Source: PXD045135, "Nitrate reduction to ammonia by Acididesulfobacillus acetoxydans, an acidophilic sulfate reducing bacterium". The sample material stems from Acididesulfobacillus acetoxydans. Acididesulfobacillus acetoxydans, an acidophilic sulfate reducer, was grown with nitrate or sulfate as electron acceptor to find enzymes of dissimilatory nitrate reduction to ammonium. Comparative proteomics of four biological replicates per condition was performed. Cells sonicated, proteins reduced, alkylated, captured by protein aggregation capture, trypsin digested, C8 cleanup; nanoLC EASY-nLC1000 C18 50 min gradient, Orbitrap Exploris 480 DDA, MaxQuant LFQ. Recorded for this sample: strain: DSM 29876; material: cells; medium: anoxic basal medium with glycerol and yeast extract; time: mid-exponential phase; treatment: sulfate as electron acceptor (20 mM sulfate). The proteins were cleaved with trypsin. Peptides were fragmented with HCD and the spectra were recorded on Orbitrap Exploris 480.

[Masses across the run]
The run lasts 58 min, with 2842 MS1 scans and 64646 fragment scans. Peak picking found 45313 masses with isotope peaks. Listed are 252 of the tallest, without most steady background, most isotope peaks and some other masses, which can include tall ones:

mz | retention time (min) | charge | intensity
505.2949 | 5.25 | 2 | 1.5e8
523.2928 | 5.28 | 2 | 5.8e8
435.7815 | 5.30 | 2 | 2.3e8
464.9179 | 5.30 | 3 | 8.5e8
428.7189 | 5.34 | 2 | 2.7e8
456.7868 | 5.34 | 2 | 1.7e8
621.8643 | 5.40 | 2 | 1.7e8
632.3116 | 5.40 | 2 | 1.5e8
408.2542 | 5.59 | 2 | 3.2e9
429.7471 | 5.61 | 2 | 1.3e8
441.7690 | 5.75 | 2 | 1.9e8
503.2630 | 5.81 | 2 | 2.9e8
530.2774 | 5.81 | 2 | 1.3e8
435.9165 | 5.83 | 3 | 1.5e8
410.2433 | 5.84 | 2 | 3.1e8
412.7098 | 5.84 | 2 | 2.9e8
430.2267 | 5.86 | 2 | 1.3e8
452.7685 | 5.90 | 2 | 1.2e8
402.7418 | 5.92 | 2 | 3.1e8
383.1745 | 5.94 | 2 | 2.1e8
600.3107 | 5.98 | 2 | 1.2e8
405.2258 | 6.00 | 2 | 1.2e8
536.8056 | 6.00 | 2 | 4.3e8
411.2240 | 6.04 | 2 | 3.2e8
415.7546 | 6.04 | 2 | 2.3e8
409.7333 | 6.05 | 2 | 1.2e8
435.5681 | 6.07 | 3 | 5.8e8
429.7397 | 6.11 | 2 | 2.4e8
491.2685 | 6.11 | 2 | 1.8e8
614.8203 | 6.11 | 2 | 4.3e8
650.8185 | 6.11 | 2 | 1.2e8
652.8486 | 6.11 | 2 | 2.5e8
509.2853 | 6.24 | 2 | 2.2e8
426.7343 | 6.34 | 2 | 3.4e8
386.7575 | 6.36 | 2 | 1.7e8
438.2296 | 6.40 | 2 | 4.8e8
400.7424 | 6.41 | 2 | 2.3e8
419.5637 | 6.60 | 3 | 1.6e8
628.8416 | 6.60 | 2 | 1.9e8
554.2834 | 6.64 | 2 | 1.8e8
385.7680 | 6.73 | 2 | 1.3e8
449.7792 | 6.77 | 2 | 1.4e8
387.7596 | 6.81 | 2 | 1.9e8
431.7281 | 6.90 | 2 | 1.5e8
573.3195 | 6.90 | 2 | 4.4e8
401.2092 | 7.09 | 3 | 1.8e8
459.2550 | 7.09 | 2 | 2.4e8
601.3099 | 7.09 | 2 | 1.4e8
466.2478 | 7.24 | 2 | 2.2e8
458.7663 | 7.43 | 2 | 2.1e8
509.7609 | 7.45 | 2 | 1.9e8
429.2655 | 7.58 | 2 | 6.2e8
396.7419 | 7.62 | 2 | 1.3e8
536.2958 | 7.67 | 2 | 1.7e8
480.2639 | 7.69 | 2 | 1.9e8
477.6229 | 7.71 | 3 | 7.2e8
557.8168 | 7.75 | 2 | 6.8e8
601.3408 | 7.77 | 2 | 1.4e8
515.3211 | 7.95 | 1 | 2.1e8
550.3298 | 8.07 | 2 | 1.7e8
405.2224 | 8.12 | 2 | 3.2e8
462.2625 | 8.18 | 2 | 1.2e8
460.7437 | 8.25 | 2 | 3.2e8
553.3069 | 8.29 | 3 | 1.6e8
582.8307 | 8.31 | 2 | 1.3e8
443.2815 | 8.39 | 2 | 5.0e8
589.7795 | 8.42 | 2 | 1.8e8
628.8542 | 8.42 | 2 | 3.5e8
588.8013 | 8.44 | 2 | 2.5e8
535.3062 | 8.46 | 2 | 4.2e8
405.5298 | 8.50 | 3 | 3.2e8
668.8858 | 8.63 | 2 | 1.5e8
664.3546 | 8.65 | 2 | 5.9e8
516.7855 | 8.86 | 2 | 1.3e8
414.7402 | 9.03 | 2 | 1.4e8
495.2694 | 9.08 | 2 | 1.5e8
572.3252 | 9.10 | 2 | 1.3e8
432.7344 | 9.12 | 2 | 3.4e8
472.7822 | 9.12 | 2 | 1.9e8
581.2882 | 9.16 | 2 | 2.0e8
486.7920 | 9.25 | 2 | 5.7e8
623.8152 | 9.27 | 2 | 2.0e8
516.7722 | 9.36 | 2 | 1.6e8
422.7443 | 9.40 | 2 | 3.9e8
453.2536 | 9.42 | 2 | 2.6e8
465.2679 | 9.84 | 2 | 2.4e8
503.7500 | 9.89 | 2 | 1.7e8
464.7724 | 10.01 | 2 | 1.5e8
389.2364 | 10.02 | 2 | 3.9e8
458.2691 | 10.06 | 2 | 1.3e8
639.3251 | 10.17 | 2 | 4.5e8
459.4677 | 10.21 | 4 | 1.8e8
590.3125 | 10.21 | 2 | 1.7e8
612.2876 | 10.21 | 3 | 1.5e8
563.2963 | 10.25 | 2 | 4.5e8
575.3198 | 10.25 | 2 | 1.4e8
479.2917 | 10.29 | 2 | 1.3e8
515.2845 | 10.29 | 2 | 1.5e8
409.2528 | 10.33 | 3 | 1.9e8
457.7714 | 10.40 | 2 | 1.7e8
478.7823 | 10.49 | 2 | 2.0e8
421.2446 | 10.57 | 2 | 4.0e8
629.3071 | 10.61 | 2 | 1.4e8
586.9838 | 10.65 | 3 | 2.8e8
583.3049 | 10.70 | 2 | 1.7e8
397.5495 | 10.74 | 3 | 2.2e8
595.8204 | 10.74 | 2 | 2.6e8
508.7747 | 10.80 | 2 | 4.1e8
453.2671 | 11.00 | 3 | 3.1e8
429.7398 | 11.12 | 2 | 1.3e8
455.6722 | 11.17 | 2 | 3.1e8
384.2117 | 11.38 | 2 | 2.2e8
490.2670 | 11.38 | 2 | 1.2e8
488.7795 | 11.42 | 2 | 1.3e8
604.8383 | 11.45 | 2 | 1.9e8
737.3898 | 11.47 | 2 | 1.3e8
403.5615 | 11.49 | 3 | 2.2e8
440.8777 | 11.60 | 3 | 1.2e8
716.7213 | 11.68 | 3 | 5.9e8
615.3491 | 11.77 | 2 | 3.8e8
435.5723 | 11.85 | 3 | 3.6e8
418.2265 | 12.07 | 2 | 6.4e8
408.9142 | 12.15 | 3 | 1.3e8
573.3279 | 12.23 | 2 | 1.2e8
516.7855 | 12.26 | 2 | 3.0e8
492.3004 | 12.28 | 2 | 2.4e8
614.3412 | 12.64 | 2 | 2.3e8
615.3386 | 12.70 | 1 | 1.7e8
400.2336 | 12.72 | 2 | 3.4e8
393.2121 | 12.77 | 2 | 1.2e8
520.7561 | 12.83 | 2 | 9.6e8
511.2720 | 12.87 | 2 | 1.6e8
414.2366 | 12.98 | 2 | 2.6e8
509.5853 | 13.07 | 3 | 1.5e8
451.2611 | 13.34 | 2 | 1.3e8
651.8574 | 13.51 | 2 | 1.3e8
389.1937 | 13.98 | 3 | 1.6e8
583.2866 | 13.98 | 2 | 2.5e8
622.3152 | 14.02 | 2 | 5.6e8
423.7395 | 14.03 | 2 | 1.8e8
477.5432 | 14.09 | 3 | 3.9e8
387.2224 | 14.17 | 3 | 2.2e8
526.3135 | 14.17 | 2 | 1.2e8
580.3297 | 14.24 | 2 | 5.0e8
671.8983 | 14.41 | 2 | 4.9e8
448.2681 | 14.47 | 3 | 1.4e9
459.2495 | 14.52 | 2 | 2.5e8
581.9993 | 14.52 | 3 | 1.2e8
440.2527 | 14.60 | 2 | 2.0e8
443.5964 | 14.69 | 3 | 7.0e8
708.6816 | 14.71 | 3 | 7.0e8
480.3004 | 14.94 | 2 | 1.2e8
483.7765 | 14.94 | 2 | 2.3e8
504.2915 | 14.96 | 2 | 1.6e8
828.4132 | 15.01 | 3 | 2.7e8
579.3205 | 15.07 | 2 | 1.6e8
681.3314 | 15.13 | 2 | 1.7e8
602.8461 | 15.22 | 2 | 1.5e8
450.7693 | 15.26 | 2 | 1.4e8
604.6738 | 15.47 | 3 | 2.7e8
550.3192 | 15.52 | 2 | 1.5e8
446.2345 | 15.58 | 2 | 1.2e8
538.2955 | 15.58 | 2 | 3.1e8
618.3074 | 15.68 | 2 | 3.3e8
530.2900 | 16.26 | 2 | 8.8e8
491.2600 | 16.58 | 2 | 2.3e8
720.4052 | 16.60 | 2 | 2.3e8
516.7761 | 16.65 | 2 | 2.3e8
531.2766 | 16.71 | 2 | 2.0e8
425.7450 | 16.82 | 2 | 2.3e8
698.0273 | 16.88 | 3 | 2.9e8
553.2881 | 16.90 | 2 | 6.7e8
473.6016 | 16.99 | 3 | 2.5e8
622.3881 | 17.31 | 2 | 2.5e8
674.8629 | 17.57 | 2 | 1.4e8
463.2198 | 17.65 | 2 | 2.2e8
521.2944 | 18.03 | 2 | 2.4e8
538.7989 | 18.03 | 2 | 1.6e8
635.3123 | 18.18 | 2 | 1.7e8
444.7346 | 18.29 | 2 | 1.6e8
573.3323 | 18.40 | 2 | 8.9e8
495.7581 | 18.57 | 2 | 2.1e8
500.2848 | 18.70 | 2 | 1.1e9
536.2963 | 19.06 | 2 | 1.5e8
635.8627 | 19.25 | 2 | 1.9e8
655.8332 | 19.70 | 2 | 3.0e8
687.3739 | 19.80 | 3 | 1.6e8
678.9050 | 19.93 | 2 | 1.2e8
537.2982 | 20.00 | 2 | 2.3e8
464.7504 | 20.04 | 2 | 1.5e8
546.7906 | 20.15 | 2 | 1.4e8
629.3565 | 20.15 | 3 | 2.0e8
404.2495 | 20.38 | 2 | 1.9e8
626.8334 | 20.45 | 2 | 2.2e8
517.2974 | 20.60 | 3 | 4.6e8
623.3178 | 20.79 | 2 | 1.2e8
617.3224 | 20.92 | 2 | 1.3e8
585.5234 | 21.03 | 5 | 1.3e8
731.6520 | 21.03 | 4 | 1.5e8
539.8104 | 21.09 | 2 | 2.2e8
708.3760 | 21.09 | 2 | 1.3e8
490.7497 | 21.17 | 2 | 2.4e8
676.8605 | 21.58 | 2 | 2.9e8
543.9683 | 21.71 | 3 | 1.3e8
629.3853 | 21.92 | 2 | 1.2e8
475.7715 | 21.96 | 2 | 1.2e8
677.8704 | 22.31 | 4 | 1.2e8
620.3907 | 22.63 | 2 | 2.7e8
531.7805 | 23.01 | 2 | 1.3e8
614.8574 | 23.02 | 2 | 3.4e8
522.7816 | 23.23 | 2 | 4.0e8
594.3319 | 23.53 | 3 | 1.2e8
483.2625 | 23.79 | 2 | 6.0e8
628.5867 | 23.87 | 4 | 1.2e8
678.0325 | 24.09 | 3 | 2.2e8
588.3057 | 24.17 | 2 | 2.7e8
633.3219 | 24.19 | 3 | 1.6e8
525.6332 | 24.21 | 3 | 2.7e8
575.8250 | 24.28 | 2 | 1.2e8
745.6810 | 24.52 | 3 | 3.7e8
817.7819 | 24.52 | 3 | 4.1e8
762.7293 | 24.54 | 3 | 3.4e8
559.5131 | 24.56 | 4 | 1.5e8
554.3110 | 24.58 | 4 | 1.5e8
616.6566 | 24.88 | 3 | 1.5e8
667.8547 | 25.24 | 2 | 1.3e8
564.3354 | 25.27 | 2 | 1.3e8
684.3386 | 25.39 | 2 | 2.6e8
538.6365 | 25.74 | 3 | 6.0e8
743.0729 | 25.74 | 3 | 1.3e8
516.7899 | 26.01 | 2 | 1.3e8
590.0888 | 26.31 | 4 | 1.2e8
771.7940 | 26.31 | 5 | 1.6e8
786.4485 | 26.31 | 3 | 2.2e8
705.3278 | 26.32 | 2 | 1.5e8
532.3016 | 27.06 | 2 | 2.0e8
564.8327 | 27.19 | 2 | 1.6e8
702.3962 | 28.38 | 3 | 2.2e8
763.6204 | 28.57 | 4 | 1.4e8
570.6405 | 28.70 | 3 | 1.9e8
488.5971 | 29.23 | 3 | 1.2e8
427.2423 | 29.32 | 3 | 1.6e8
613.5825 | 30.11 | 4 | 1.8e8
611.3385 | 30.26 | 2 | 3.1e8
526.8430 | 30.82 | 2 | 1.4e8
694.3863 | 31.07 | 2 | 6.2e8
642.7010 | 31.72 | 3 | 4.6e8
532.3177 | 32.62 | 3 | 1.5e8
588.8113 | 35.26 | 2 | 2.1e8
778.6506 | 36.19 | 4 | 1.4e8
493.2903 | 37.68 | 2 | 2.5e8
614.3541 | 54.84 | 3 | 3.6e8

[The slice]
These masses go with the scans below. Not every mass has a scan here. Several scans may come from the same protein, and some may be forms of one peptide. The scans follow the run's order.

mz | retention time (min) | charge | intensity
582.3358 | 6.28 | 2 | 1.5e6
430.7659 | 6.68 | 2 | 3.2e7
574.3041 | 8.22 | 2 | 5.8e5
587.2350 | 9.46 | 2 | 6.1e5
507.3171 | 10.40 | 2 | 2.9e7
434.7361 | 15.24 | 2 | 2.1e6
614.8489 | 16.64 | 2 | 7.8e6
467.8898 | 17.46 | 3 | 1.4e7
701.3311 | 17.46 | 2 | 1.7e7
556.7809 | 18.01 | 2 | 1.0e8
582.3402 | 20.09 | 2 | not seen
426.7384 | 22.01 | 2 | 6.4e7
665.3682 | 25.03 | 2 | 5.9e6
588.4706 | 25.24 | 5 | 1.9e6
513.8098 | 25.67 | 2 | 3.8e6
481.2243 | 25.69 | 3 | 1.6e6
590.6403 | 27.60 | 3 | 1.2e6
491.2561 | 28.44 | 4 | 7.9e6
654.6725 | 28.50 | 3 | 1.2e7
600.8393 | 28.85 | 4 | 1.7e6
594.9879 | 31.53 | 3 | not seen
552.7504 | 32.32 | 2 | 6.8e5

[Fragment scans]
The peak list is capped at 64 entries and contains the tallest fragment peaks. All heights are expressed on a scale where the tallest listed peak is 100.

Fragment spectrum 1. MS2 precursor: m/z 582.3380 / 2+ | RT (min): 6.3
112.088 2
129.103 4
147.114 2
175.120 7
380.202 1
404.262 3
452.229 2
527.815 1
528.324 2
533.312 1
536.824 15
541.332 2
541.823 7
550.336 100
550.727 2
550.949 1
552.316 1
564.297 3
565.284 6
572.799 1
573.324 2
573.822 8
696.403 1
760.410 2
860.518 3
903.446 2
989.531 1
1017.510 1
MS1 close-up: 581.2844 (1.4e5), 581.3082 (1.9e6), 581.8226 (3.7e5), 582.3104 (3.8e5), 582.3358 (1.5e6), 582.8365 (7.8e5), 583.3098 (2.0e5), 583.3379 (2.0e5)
Candidates, best first:
  M(ox)RTLLEKTR [90%]
Assignments:
175.12 → y1
404.26 → y3
533.31 → y4
860.52 → y7
760.41 → b6
989.53 → b8
696.40 → b6-CH4SO
550.34 → precursor-CH4SO++
573.32 → precursor-H2O++
573.82 → precursor-NH3++
112.09 → R-NH3 immonium

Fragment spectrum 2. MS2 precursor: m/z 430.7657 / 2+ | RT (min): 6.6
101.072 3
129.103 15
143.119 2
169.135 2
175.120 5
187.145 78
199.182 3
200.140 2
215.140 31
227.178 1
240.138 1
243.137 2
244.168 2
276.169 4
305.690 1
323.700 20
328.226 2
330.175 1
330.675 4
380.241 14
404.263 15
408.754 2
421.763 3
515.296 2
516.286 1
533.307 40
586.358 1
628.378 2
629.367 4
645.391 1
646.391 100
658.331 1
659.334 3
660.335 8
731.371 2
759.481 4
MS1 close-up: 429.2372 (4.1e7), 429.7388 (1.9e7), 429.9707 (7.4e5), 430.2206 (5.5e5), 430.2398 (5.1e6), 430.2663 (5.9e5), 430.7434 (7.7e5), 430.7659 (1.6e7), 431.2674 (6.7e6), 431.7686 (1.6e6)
Against scan 1, this peptide measures about 303.14 Da lighter. The peaks in common include that scan's y1, y3 and y4.
Candidates, best first:
  TLLEKTR [99%]
Assignments:
175.12 → y1
276.17 → y2
404.26 → y3
533.31 → y4
646.39 → y5
323.70 → y5++
759.48 → y6
380.24 → y6++
215.14 → b2
328.23 → b3
515.30 → y4-H2O
516.29 → y4-NH3
628.38 → y5-H2O
629.37 → y5-NH3
187.15 → a2
421.76 → precursor-H2O++
199.18 → internal LL-CO
227.18 → internal LL
243.14 → internal LE

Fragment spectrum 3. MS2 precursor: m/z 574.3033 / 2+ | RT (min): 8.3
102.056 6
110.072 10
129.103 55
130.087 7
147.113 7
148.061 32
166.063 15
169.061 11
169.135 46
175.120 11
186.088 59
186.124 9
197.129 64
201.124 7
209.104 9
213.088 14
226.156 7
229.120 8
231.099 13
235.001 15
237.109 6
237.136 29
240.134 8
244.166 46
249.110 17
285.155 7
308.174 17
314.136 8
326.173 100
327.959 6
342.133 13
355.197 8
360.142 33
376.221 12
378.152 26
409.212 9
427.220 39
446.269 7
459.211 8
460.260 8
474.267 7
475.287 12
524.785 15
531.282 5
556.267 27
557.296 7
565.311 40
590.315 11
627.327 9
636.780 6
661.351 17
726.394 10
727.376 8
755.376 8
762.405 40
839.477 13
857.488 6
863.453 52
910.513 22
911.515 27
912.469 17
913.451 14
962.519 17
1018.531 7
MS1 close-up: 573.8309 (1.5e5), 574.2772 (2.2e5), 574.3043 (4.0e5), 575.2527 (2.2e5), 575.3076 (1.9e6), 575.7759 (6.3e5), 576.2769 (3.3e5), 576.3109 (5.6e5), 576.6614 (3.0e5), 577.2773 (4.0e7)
Candidates, best first:
  ANVTTADVGTAK [99%]
Assignments:
147.11 → y1
376.22 → y4
475.29 → y5
590.32 → y6
661.35 → y7
762.41 → y8
863.45 → y9
962.52 → y10
186.09 → b2
285.16 → b3
129.10 → y1-H2O
130.09 → y1-NH3
201.12 → y2-NH3
169.06 → b2-NH3

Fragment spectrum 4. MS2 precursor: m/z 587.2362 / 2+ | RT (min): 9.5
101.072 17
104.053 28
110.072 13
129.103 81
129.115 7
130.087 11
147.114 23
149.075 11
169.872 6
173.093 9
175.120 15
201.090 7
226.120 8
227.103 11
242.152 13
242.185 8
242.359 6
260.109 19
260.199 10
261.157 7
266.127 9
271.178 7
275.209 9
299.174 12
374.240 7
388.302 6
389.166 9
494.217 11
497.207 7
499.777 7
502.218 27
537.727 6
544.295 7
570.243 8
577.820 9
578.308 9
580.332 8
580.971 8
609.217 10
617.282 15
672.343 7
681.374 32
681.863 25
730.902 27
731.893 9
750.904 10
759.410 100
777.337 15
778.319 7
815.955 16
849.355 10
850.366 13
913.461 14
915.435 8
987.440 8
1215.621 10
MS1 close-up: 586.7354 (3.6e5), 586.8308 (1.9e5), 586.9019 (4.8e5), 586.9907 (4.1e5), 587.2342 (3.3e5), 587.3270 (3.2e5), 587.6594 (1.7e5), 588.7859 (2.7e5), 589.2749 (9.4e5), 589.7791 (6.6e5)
Candidates, best first: no peptide assigned

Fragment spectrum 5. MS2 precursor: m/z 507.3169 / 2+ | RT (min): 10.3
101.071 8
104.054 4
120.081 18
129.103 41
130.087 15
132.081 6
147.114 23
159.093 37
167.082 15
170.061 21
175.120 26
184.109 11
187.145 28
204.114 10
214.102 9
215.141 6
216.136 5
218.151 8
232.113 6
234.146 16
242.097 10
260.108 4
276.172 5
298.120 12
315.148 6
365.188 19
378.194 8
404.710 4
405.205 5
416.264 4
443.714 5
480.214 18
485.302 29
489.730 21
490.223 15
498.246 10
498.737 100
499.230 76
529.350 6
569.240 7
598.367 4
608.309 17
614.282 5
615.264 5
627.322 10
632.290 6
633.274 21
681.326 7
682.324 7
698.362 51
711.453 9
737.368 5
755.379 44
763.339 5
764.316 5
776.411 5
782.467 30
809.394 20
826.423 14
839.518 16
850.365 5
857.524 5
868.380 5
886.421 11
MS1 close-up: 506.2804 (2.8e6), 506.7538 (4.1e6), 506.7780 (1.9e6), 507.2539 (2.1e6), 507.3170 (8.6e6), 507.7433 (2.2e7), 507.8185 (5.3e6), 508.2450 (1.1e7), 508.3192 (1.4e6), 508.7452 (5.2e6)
Candidates, best first:
  TINRLIQR [65%]
Assignments:
175.12 → y1
416.26 → y3
529.35 → y4
215.14 → b2
598.37 → b5
711.45 → b6
839.52 → b7
782.47 → y6-NH3
187.15 → a2
101.07 → Q immonium
Further peaks fit a co-eluting peptide: QMFKDMSK/2 at m/z 507.74, with y1 147.11, y2 234.15, b2 260.11, y3 365.19, y4 480.21, y5 608.31, y6 755.38, y7 886.42

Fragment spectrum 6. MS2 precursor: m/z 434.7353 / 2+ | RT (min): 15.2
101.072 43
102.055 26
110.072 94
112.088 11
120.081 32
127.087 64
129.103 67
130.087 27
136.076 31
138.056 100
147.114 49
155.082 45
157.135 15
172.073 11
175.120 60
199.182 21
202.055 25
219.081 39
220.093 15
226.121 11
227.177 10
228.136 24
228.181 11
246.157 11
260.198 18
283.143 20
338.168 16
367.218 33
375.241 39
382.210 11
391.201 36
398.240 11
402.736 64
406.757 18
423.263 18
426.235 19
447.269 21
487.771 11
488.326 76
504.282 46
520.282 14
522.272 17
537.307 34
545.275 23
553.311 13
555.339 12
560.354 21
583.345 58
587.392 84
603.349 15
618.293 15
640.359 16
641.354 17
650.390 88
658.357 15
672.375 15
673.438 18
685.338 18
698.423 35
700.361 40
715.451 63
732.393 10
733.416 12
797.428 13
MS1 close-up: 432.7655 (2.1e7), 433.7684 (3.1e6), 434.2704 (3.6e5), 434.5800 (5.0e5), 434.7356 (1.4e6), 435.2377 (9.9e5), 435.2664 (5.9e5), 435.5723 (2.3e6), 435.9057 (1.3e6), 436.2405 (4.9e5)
Candidates, best first:
  AM(ox)LNYLK [95%]
Assignments:
147.11 → y1
260.20 → y2
423.26 → y3
537.31 → y4
650.39 → y5
797.43 → y6
219.08 → b2
129.10 → y1-H2O
130.09 → y1-NH3
520.28 → y4-NH3
545.28 → b5-CH4SO
658.36 → b6-CH4SO
402.74 → precursor-CH4SO++
136.08 → Y immonium
Further peaks fit a co-eluting peptide: GPQVLLSR/2 at m/z 435.27, with b2 155.08, y1 175.12, b3 283.14, b4 382.21, y4 488.33, y5 587.39, y6 715.45

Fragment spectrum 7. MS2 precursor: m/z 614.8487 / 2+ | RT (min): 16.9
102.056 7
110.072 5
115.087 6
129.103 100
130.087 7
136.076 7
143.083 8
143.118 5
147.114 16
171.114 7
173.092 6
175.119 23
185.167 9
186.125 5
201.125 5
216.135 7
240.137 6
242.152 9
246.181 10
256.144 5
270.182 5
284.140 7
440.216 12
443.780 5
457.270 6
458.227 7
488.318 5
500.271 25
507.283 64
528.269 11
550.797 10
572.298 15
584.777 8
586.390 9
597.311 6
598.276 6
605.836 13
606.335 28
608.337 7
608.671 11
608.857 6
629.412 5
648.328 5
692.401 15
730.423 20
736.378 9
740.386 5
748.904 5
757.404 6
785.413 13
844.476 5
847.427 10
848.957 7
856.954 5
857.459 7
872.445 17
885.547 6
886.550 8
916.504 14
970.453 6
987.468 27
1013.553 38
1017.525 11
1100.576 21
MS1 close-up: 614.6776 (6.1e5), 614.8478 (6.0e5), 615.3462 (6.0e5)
Candidates, best first:
  KSPWNQTLVR [99%]
Assignments:
175.12 → y1
488.32 → y4
730.42 → y6
916.50 → y7
1013.55 → y8
507.28 → y8++
1100.58 → y9
550.80 → y9++
216.14 → b2
605.84 → precursor-H2O++
606.34 → precursor-NH3++

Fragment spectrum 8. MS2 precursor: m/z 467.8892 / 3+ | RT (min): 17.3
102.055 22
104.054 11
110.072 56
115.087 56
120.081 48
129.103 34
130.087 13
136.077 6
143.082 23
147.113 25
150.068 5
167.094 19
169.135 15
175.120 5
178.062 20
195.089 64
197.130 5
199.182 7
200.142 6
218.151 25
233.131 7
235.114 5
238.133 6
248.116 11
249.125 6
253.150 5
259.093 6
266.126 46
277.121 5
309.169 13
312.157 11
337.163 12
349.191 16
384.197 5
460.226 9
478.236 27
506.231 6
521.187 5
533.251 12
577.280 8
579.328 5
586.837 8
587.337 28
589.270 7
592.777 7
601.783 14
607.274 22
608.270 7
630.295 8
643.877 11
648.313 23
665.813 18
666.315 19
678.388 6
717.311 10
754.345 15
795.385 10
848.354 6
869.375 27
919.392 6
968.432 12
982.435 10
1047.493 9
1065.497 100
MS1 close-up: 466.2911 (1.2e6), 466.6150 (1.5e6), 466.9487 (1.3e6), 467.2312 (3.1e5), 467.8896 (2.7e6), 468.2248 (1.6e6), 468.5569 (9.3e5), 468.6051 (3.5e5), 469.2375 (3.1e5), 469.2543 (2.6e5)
Candidates, best first:
  AAGHPVDFEEMAK [99%]
Assignments:
147.11 → y1
218.15 → y2
349.19 → y3
478.24 → y4
607.27 → y5
754.35 → y6
869.38 → y7
968.43 → y8
1065.50 → y9
533.25 → y9++
601.78 → y10++
630.30 → y11++
665.81 → y12++
143.08 → b2
337.16 → b4
648.31 → b7
795.39 → b8
129.10 → y1-H2O
130.09 → y1-NH3
200.14 → y2-H2O
460.23 → y4-H2O
589.27 → y5-H2O
1047.49 → y9-H2O
592.78 → y10-H2O++
115.09 → a2
309.17 → a4
167.09 → internal GH-CO
169.14 → internal PV-CO
195.09 → internal GH
197.13 → internal PV
249.13 → internal FE-CO
259.09 → internal EE
266.13 → internal AGH
277.12 → internal FE
312.16 → internal PVD
521.19 → internal DFEE
717.31 → internal PVDFEE
102.06 → E immonium
104.05 → M immonium
110.07 → H immonium
120.08 → F immonium
666.32 → y12++ 13C

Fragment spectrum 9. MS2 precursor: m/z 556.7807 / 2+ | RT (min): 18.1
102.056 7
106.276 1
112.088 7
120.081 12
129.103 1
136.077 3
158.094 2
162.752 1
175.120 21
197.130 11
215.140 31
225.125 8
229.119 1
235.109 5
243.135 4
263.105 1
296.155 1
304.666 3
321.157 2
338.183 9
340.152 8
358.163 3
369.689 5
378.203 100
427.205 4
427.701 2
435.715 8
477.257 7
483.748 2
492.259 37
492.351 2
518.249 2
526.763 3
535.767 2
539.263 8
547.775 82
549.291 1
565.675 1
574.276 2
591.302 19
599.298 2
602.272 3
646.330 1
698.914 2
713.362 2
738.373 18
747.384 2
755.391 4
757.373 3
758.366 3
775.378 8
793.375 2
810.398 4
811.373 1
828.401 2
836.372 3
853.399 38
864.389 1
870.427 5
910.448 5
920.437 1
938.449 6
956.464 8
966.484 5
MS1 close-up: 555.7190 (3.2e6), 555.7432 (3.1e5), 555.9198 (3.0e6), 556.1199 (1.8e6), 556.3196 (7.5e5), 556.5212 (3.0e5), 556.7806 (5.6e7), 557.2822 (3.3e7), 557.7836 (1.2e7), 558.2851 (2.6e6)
Candidates, best first:
  ELDFNRYR [99%]
Assignments:
175.12 → y1
338.18 → y2
304.67 → y4++
755.39 → y5
378.20 → y5++
870.43 → y6
435.72 → y6++
492.26 → y7++
243.14 → b2
358.16 → b3
775.38 → b6
938.45 → b7
158.09 → y1-NH3
321.16 → y2-NH3
477.26 → y3-NH3
591.30 → y4-NH3
296.16 → y4-NH3++
738.37 → y5-NH3
369.69 → y5-NH3++
853.40 → y6-NH3
427.21 → y6-NH3++
966.48 → y7-NH3
483.75 → y7-NH3++
225.13 → b2-H2O
340.15 → b3-H2O
757.37 → b6-H2O
920.44 → b7-H2O
102.06 → a1
215.14 → a2
747.38 → a6
910.45 → a7
547.78 → precursor-H2O++
229.12 → internal LD
235.11 → internal DF-CO
263.11 → internal DF
112.09 → R-NH3 immonium
120.08 → F immonium
136.08 → Y immonium

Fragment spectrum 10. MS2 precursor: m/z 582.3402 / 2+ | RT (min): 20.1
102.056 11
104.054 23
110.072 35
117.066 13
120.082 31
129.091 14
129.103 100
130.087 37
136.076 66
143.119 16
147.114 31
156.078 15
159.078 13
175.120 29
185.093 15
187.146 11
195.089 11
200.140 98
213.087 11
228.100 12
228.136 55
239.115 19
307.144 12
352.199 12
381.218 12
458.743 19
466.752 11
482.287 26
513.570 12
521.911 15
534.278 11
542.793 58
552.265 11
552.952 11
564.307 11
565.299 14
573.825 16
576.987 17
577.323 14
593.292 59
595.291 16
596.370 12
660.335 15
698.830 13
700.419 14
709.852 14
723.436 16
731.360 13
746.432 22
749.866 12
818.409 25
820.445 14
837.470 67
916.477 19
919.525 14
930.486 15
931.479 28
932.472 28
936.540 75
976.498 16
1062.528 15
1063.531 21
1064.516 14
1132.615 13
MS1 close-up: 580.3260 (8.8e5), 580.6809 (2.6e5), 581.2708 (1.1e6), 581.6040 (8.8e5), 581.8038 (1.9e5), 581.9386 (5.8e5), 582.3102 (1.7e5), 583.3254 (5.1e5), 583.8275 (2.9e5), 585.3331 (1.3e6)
Candidates, best first:
  NIVNQLGLRH [99%]
Assignments:
156.08 → y1
482.29 → y4
723.44 → y6
837.47 → y7
936.54 → y8
228.14 → b2
820.45 → y7-NH3
919.53 → y8-NH3
200.14 → a2
573.83 → precursor-NH3++
110.07 → H immonium

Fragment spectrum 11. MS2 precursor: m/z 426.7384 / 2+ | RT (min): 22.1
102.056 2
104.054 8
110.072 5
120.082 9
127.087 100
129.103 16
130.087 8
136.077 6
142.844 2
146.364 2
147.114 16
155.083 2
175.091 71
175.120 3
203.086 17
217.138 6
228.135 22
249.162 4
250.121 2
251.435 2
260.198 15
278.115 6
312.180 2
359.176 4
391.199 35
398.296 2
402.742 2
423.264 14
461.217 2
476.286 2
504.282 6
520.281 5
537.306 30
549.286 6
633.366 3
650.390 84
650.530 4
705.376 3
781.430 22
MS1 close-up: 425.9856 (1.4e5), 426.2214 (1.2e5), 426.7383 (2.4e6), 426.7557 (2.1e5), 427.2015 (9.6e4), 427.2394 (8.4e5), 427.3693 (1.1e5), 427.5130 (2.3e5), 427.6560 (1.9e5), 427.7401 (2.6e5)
Relative to scan 6, the neutral mass is about 15.99 Da lighter. Recurring here: scan 6's y1, y2, y3, y4 and y5. Shifted by that mass: that scan's b2 to 203.09, y6 to 781.43.
Candidates, best first:
  AMLNYLK [95%]
Assignments:
147.11 → y1
260.20 → y2
423.26 → y3
537.31 → y4
650.39 → y5
781.43 → y6
203.09 → b2
129.10 → y1-H2O
130.09 → y1-NH3
520.28 → y4-NH3
633.37 → y5-NH3
175.09 → a2
228.14 → internal LN
250.12 → internal NY-CO
278.12 → internal NY
359.18 → internal MLN
391.20 → internal LNY
504.28 → internal LNYL
104.05 → M immonium
136.08 → Y immonium

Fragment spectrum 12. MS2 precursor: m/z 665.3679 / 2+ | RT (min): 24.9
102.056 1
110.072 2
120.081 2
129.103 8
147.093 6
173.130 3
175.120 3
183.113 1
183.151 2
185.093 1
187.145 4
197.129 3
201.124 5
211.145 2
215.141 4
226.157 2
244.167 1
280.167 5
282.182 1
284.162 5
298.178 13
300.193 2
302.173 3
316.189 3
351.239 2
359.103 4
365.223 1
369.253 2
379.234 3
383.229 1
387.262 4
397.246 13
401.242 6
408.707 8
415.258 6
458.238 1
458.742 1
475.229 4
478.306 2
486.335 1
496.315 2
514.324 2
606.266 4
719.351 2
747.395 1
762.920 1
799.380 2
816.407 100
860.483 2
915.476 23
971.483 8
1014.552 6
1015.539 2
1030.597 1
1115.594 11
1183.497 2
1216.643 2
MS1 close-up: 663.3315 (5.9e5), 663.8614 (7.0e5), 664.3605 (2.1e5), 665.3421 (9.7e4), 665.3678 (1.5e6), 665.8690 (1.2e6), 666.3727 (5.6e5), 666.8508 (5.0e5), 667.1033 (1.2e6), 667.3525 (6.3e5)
Candidates, best first:
  ITTVVPIMGGGER [99%]
Assignments:
175.12 → y1
475.23 → y5
606.27 → y6
719.35 → y7
816.41 → y8
408.71 → y8++
915.48 → y9
458.24 → y9++
1014.55 → y10
1115.59 → y11
1216.64 → y12
215.14 → b2
316.19 → b3
415.26 → b4
514.32 → b5
799.38 → y8-NH3
197.13 → b2-H2O
298.18 → b3-H2O
397.25 → b4-H2O
496.32 → b5-H2O
187.15 → a2
387.26 → a4
173.13 → internal TV-CO
183.11 → internal TV-H2O
183.15 → internal PI-CO
201.12 → internal TV
211.15 → internal PI
282.18 → internal TVV-H2O
284.16 → internal TTV-H2O
300.19 → internal TVV
302.17 → internal TTV
401.24 → internal TTVV
102.06 → E immonium
458.74 → y9++ 13C

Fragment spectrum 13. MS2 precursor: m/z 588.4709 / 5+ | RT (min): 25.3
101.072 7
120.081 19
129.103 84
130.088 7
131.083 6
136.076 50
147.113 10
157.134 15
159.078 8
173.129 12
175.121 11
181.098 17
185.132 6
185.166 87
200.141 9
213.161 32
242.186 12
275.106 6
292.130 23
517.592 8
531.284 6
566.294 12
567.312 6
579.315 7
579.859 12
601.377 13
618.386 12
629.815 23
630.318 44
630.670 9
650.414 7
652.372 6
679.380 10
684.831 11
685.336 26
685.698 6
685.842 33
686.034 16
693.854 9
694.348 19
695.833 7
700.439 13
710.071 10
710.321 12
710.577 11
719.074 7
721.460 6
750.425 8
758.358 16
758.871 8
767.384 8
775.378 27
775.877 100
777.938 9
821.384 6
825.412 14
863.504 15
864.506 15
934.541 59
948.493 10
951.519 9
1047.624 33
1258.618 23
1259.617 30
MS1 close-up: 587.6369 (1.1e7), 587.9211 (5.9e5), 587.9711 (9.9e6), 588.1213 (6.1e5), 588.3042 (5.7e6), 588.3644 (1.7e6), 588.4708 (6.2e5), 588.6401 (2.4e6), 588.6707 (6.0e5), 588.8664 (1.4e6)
Candidates, best first: no reliable match

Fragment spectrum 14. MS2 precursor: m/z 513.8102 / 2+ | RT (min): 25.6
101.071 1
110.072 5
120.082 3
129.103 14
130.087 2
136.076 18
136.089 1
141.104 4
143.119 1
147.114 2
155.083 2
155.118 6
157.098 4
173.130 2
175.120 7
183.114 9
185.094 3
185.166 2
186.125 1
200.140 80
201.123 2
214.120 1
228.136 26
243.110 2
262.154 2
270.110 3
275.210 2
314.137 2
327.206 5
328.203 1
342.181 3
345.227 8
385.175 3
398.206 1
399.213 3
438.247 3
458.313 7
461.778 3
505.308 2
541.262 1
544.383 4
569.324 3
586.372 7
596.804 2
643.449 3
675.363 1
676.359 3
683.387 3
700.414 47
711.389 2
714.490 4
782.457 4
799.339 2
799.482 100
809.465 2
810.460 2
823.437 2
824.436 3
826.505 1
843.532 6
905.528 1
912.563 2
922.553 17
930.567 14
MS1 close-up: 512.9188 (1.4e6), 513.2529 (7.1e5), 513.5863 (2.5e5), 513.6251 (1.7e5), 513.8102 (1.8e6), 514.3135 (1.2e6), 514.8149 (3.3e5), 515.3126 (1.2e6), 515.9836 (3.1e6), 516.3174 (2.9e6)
Relative to scan 10, the neutral mass is about 137.06 Da lighter. The peaks in common include that scan's b2. Shifted by that mass: scan 10's y4 to 345.23 (y3 here), y6 to 586.37 (y5 here), y7 to 700.41 (y6 here), y8 to 799.48 (y7 here).
Candidates, best first:
  NIVNQLGLR [99%]
Assignments:
175.12 → y1
345.23 → y3
458.31 → y4
586.37 → y5
700.41 → y6
799.48 → y7
912.56 → y8
228.14 → b2
327.21 → b3
328.20 → y3-NH3
683.39 → y6-NH3
782.46 → y7-NH3
200.14 → a2
186.13 → internal VN-CO
214.12 → internal VN
243.11 → internal NQ
342.18 → internal VNQ
101.07 → Q immonium

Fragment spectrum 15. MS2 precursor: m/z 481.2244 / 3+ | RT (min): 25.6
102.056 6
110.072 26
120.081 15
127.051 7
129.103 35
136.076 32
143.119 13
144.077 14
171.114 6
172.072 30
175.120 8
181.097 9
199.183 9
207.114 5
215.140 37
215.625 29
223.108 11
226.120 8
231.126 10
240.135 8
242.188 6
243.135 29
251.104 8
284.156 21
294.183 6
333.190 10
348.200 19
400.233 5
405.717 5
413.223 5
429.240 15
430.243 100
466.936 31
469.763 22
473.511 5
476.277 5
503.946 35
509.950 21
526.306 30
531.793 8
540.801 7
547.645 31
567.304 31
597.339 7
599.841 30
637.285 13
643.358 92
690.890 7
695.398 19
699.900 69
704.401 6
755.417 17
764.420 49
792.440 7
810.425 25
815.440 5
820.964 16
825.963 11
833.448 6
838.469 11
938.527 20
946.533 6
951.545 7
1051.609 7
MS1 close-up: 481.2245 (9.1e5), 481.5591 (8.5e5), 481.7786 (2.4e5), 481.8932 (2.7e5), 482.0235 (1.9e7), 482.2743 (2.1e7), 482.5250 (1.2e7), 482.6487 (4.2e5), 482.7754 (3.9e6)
Candidates, best first:
  NPAYFMKDQDGR [60%]
Assignments:
175.12 → y1
120.08 → F immonium
136.08 → Y immonium
Further peaks fit a co-eluting peptide: NGLLELSFLKDKHPSAR/4 at m/z 482.02, with b2 172.07, y3 333.19, y4 430.24, y5 567.30, y6 695.40, y7 810.43

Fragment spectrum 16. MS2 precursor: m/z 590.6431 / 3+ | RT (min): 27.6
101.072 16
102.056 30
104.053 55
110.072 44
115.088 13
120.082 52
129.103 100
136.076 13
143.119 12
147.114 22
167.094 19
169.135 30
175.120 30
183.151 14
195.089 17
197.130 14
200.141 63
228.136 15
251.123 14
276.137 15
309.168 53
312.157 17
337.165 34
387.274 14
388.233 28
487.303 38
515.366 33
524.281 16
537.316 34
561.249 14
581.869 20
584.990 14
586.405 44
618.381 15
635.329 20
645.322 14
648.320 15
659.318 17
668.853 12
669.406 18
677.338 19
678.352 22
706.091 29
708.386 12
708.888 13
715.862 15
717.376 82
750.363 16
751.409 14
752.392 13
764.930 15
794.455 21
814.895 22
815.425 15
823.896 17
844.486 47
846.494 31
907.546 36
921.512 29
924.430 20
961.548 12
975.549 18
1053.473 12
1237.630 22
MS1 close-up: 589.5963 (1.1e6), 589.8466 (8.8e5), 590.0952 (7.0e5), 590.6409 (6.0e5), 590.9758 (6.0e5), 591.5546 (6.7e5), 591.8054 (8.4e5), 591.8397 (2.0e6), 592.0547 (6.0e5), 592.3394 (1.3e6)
Against scan 8, the neutral mass is about 368.26 Da heavier. The peaks in common include scan 8's b4 and b7. Shifted by that mass: scan 8's y1 to 515.37 (y4 here), y2 to 586.41 (y5 here), y4 to 846.49 (y7 here), y5 to 975.55 (y8 here), y7 to 1237.63 (y10 here).
Candidates, best first:
  AAGHPVDFEEMAKVLR [99%]
Assignments:
175.12 → y1
387.27 → y3
515.37 → y4
586.41 → y5
846.49 → y7
975.55 → y8
1237.63 → y10
668.85 → y11++
717.38 → y12++
337.17 → b4
648.32 → b7
924.43 → b9
1053.47 → b10
708.39 → y12-H2O++
115.09 → a2
309.17 → a4
312.16 → internal PVD
102.06 → E immonium
104.05 → M immonium
110.07 → H immonium
120.08 → F immonium
708.89 → y12-H2O++ 13C

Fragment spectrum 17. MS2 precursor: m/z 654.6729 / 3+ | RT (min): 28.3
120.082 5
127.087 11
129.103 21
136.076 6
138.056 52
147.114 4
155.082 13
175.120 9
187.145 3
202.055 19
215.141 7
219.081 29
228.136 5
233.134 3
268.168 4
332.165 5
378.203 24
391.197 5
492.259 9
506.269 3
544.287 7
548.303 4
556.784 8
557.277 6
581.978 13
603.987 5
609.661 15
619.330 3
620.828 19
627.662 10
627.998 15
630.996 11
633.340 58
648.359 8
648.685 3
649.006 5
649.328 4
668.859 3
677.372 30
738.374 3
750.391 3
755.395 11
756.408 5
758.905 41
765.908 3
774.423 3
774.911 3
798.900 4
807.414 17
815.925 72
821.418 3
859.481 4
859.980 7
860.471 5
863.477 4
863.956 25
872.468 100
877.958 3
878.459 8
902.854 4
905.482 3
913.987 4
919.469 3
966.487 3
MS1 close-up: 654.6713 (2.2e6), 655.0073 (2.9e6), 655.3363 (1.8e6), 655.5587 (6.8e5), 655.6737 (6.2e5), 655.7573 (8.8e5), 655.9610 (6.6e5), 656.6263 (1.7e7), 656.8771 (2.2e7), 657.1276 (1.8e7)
Against scan 9, the neutral mass is about 849.45 Da heavier. Recurring here: scan 9's y1, y5, y5++ and y7++.
Candidates, best first:
  AM(ox)LNYLKELDFNRYR [99%]
Assignments:
175.12 → y1
755.40 → y5
378.20 → y5++
492.26 → y7++
556.78 → y8++
620.83 → y9++
677.37 → y10++
758.91 → y11++
815.93 → y12++
544.29 → y12+++
872.47 → y13++
581.98 → y13+++
631.00 → y14+++
219.08 → b2
332.17 → b3
738.37 → y5-NH3
966.49 → y7-NH3
668.86 → y10-NH3++
750.39 → y11-NH3++
807.41 → y12-NH3++
863.96 → y13-NH3++
155.08 → b2-CH4SO
268.17 → b3-CH4SO
633.34 → precursor-CH4SO+++
228.14 → internal LN
391.20 → internal LNY
120.08 → F immonium
136.08 → Y immonium

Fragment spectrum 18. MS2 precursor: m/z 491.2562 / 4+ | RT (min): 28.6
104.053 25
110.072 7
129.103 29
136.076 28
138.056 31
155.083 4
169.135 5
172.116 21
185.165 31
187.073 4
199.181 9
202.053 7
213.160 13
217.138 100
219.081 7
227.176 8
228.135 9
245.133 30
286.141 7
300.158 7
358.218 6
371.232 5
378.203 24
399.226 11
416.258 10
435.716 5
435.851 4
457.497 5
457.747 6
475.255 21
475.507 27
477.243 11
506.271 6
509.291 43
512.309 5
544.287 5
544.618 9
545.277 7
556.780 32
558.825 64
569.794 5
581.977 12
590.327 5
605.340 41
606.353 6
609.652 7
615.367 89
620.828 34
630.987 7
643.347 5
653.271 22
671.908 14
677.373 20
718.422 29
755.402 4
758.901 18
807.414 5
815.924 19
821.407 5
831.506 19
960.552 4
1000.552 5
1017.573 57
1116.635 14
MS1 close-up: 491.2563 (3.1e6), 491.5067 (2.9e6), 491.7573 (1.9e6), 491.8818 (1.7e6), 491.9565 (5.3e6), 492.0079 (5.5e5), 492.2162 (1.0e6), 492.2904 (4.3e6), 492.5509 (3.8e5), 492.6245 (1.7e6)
Same neutral mass as scan 17, at another charge and at about the same time. The peaks in common include that scan's y8++, y9++, y10++, y11++, y12++, y12+++, y13+++ and y14+++.
Candidates, best first:
  AM(ox)LNYLKELDFNRYR [99%]
Assignments:
755.40 → y5
378.20 → y5++
435.72 → y6++
556.78 → y8++
620.83 → y9++
677.37 → y10++
758.90 → y11++
506.27 → y11+++
815.92 → y12++
544.29 → y12+++
581.98 → y13+++
630.99 → y14+++
219.08 → b2
807.41 → y12-NH3++
155.08 → b2-CH4SO
545.28 → b5-CH4SO
475.26 → precursor-CH4SO++++
371.23 → internal LKE
104.05 → M immonium
136.08 → Y immonium
475.51 → precursor-CH4SO++++ 13C
544.62 → y12+++ 13C

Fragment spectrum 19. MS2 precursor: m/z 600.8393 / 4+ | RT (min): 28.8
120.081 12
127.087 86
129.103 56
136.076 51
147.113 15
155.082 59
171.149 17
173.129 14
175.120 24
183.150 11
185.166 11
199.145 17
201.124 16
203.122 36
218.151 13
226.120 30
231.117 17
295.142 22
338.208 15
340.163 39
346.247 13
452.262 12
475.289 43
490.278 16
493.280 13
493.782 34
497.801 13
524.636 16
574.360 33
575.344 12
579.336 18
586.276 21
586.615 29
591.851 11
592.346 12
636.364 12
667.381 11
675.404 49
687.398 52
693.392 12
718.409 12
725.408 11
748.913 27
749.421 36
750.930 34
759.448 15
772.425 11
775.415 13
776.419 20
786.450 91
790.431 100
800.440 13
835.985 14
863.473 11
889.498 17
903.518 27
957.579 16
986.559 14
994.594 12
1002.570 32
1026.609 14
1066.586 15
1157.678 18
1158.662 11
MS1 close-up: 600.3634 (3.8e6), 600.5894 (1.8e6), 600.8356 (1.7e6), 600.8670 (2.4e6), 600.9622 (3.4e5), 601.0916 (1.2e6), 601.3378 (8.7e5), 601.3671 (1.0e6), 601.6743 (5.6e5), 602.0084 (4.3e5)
Candidates, best first: no peptide assigned
Several fragments fit a peptide of similar m/z: GPANPEVKEKVLAYLDTVEKAK/4 at m/z 600.59, with y1 147.11, b2 155.08, y2 218.15, b3 226.12, b4 340.16, y3 346.25, y4 475.29, y5 574.36, y6 675.40, y7 790.43, y8 903.52

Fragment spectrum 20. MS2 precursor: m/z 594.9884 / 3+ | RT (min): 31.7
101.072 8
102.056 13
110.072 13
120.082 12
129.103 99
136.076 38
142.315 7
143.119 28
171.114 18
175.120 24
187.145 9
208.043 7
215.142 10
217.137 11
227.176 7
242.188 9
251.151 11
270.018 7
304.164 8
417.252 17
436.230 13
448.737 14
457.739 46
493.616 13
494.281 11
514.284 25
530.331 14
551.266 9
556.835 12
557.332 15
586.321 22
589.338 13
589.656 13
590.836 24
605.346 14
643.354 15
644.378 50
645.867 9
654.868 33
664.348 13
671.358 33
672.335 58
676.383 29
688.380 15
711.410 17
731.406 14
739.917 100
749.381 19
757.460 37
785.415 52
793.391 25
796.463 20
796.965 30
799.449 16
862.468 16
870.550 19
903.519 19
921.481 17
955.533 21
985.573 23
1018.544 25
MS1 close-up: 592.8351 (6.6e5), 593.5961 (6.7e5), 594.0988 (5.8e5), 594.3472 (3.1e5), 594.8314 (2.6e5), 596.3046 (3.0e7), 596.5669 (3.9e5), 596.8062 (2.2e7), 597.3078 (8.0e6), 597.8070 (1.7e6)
Candidates, best first:
  RAMLNYLKELDFNR [99%]
Assignments:
175.12 → y1
436.23 → y3
551.27 → y4
664.35 → y5
793.39 → y6
921.48 → y7
586.32 → b5
749.38 → b6
862.47 → b7
102.06 → E immonium
120.08 → F immonium
136.08 → Y immonium

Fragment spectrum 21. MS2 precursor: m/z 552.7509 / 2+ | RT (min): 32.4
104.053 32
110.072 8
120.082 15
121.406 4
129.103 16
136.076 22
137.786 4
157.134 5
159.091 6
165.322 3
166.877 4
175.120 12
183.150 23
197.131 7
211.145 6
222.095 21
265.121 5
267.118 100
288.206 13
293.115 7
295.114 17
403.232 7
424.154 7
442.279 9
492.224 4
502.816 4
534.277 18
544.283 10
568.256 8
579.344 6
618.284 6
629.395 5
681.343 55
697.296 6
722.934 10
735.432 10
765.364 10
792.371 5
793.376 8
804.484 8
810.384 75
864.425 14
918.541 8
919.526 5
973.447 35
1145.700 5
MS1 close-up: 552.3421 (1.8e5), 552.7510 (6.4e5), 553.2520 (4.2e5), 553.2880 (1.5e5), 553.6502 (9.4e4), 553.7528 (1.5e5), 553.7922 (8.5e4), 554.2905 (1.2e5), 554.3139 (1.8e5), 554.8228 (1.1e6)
Candidates, best first: unidentified

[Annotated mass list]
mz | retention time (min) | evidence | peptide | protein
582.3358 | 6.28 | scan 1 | M(ox)RTLLEKTR | codY
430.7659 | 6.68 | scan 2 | TLLEKTR | codY
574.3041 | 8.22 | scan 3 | ANVTTADVGTAK | PTS system, Lactose/Cellobiose specific IIB subunit (A0A8S0XD12)
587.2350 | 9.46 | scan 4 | not assigned | -
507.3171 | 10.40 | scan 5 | TINRLIQR (uncertain) | codY, if the peptide is right
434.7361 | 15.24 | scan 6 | AM(ox)LNYLK | rpsO
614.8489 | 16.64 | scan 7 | KSPWNQTLVR | Periplasmic dipeptide transport protein (A0A8S0X6L4)
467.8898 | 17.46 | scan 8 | AAGHPVDFEEMAK | codY
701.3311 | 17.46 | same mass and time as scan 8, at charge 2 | AAGHPVDFEEMAK | codY
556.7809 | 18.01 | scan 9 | ELDFNRYR | rpsO
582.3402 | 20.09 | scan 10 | NIVNQLGLRH | rpsO
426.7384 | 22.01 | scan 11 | AMLNYLK | rpsO
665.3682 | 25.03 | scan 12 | ITTVVPIMGGGER | codY
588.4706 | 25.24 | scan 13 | not assigned | -
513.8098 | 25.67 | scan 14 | NIVNQLGLR | rpsO
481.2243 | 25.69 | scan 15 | NPAYFMKDQDGR (uncertain) | Periplasmic dipeptide transport protein (A0A8S0X6L4), if the peptide is right
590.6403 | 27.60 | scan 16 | AAGHPVDFEEMAKVLR | codY
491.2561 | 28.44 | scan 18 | AM(ox)LNYLKELDFNRYR | rpsO
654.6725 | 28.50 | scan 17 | AM(ox)LNYLKELDFNRYR | rpsO
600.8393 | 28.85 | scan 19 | not assigned | -
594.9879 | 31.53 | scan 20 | RAMLNYLKELDFNR | rpsO
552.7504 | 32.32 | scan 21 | not assigned | -

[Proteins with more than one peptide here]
- Scans 1, 2, 8, 12 and 16: 5 peptides of Global transcriptional regulator CodY (codY, A0A8S0XCK3). These scans cover residues 1-9, 18-33 and 112-124 of its 262 residues. Scan 5 may belong here too.
- Scans 6, 9, 10, 11, 14, 17, 18 and 20: 6 peptides of Small ribosomal subunit protein uS15 (rpsO, A0A8S0VY29). These scans cover residues 63-88 of its 88 residues.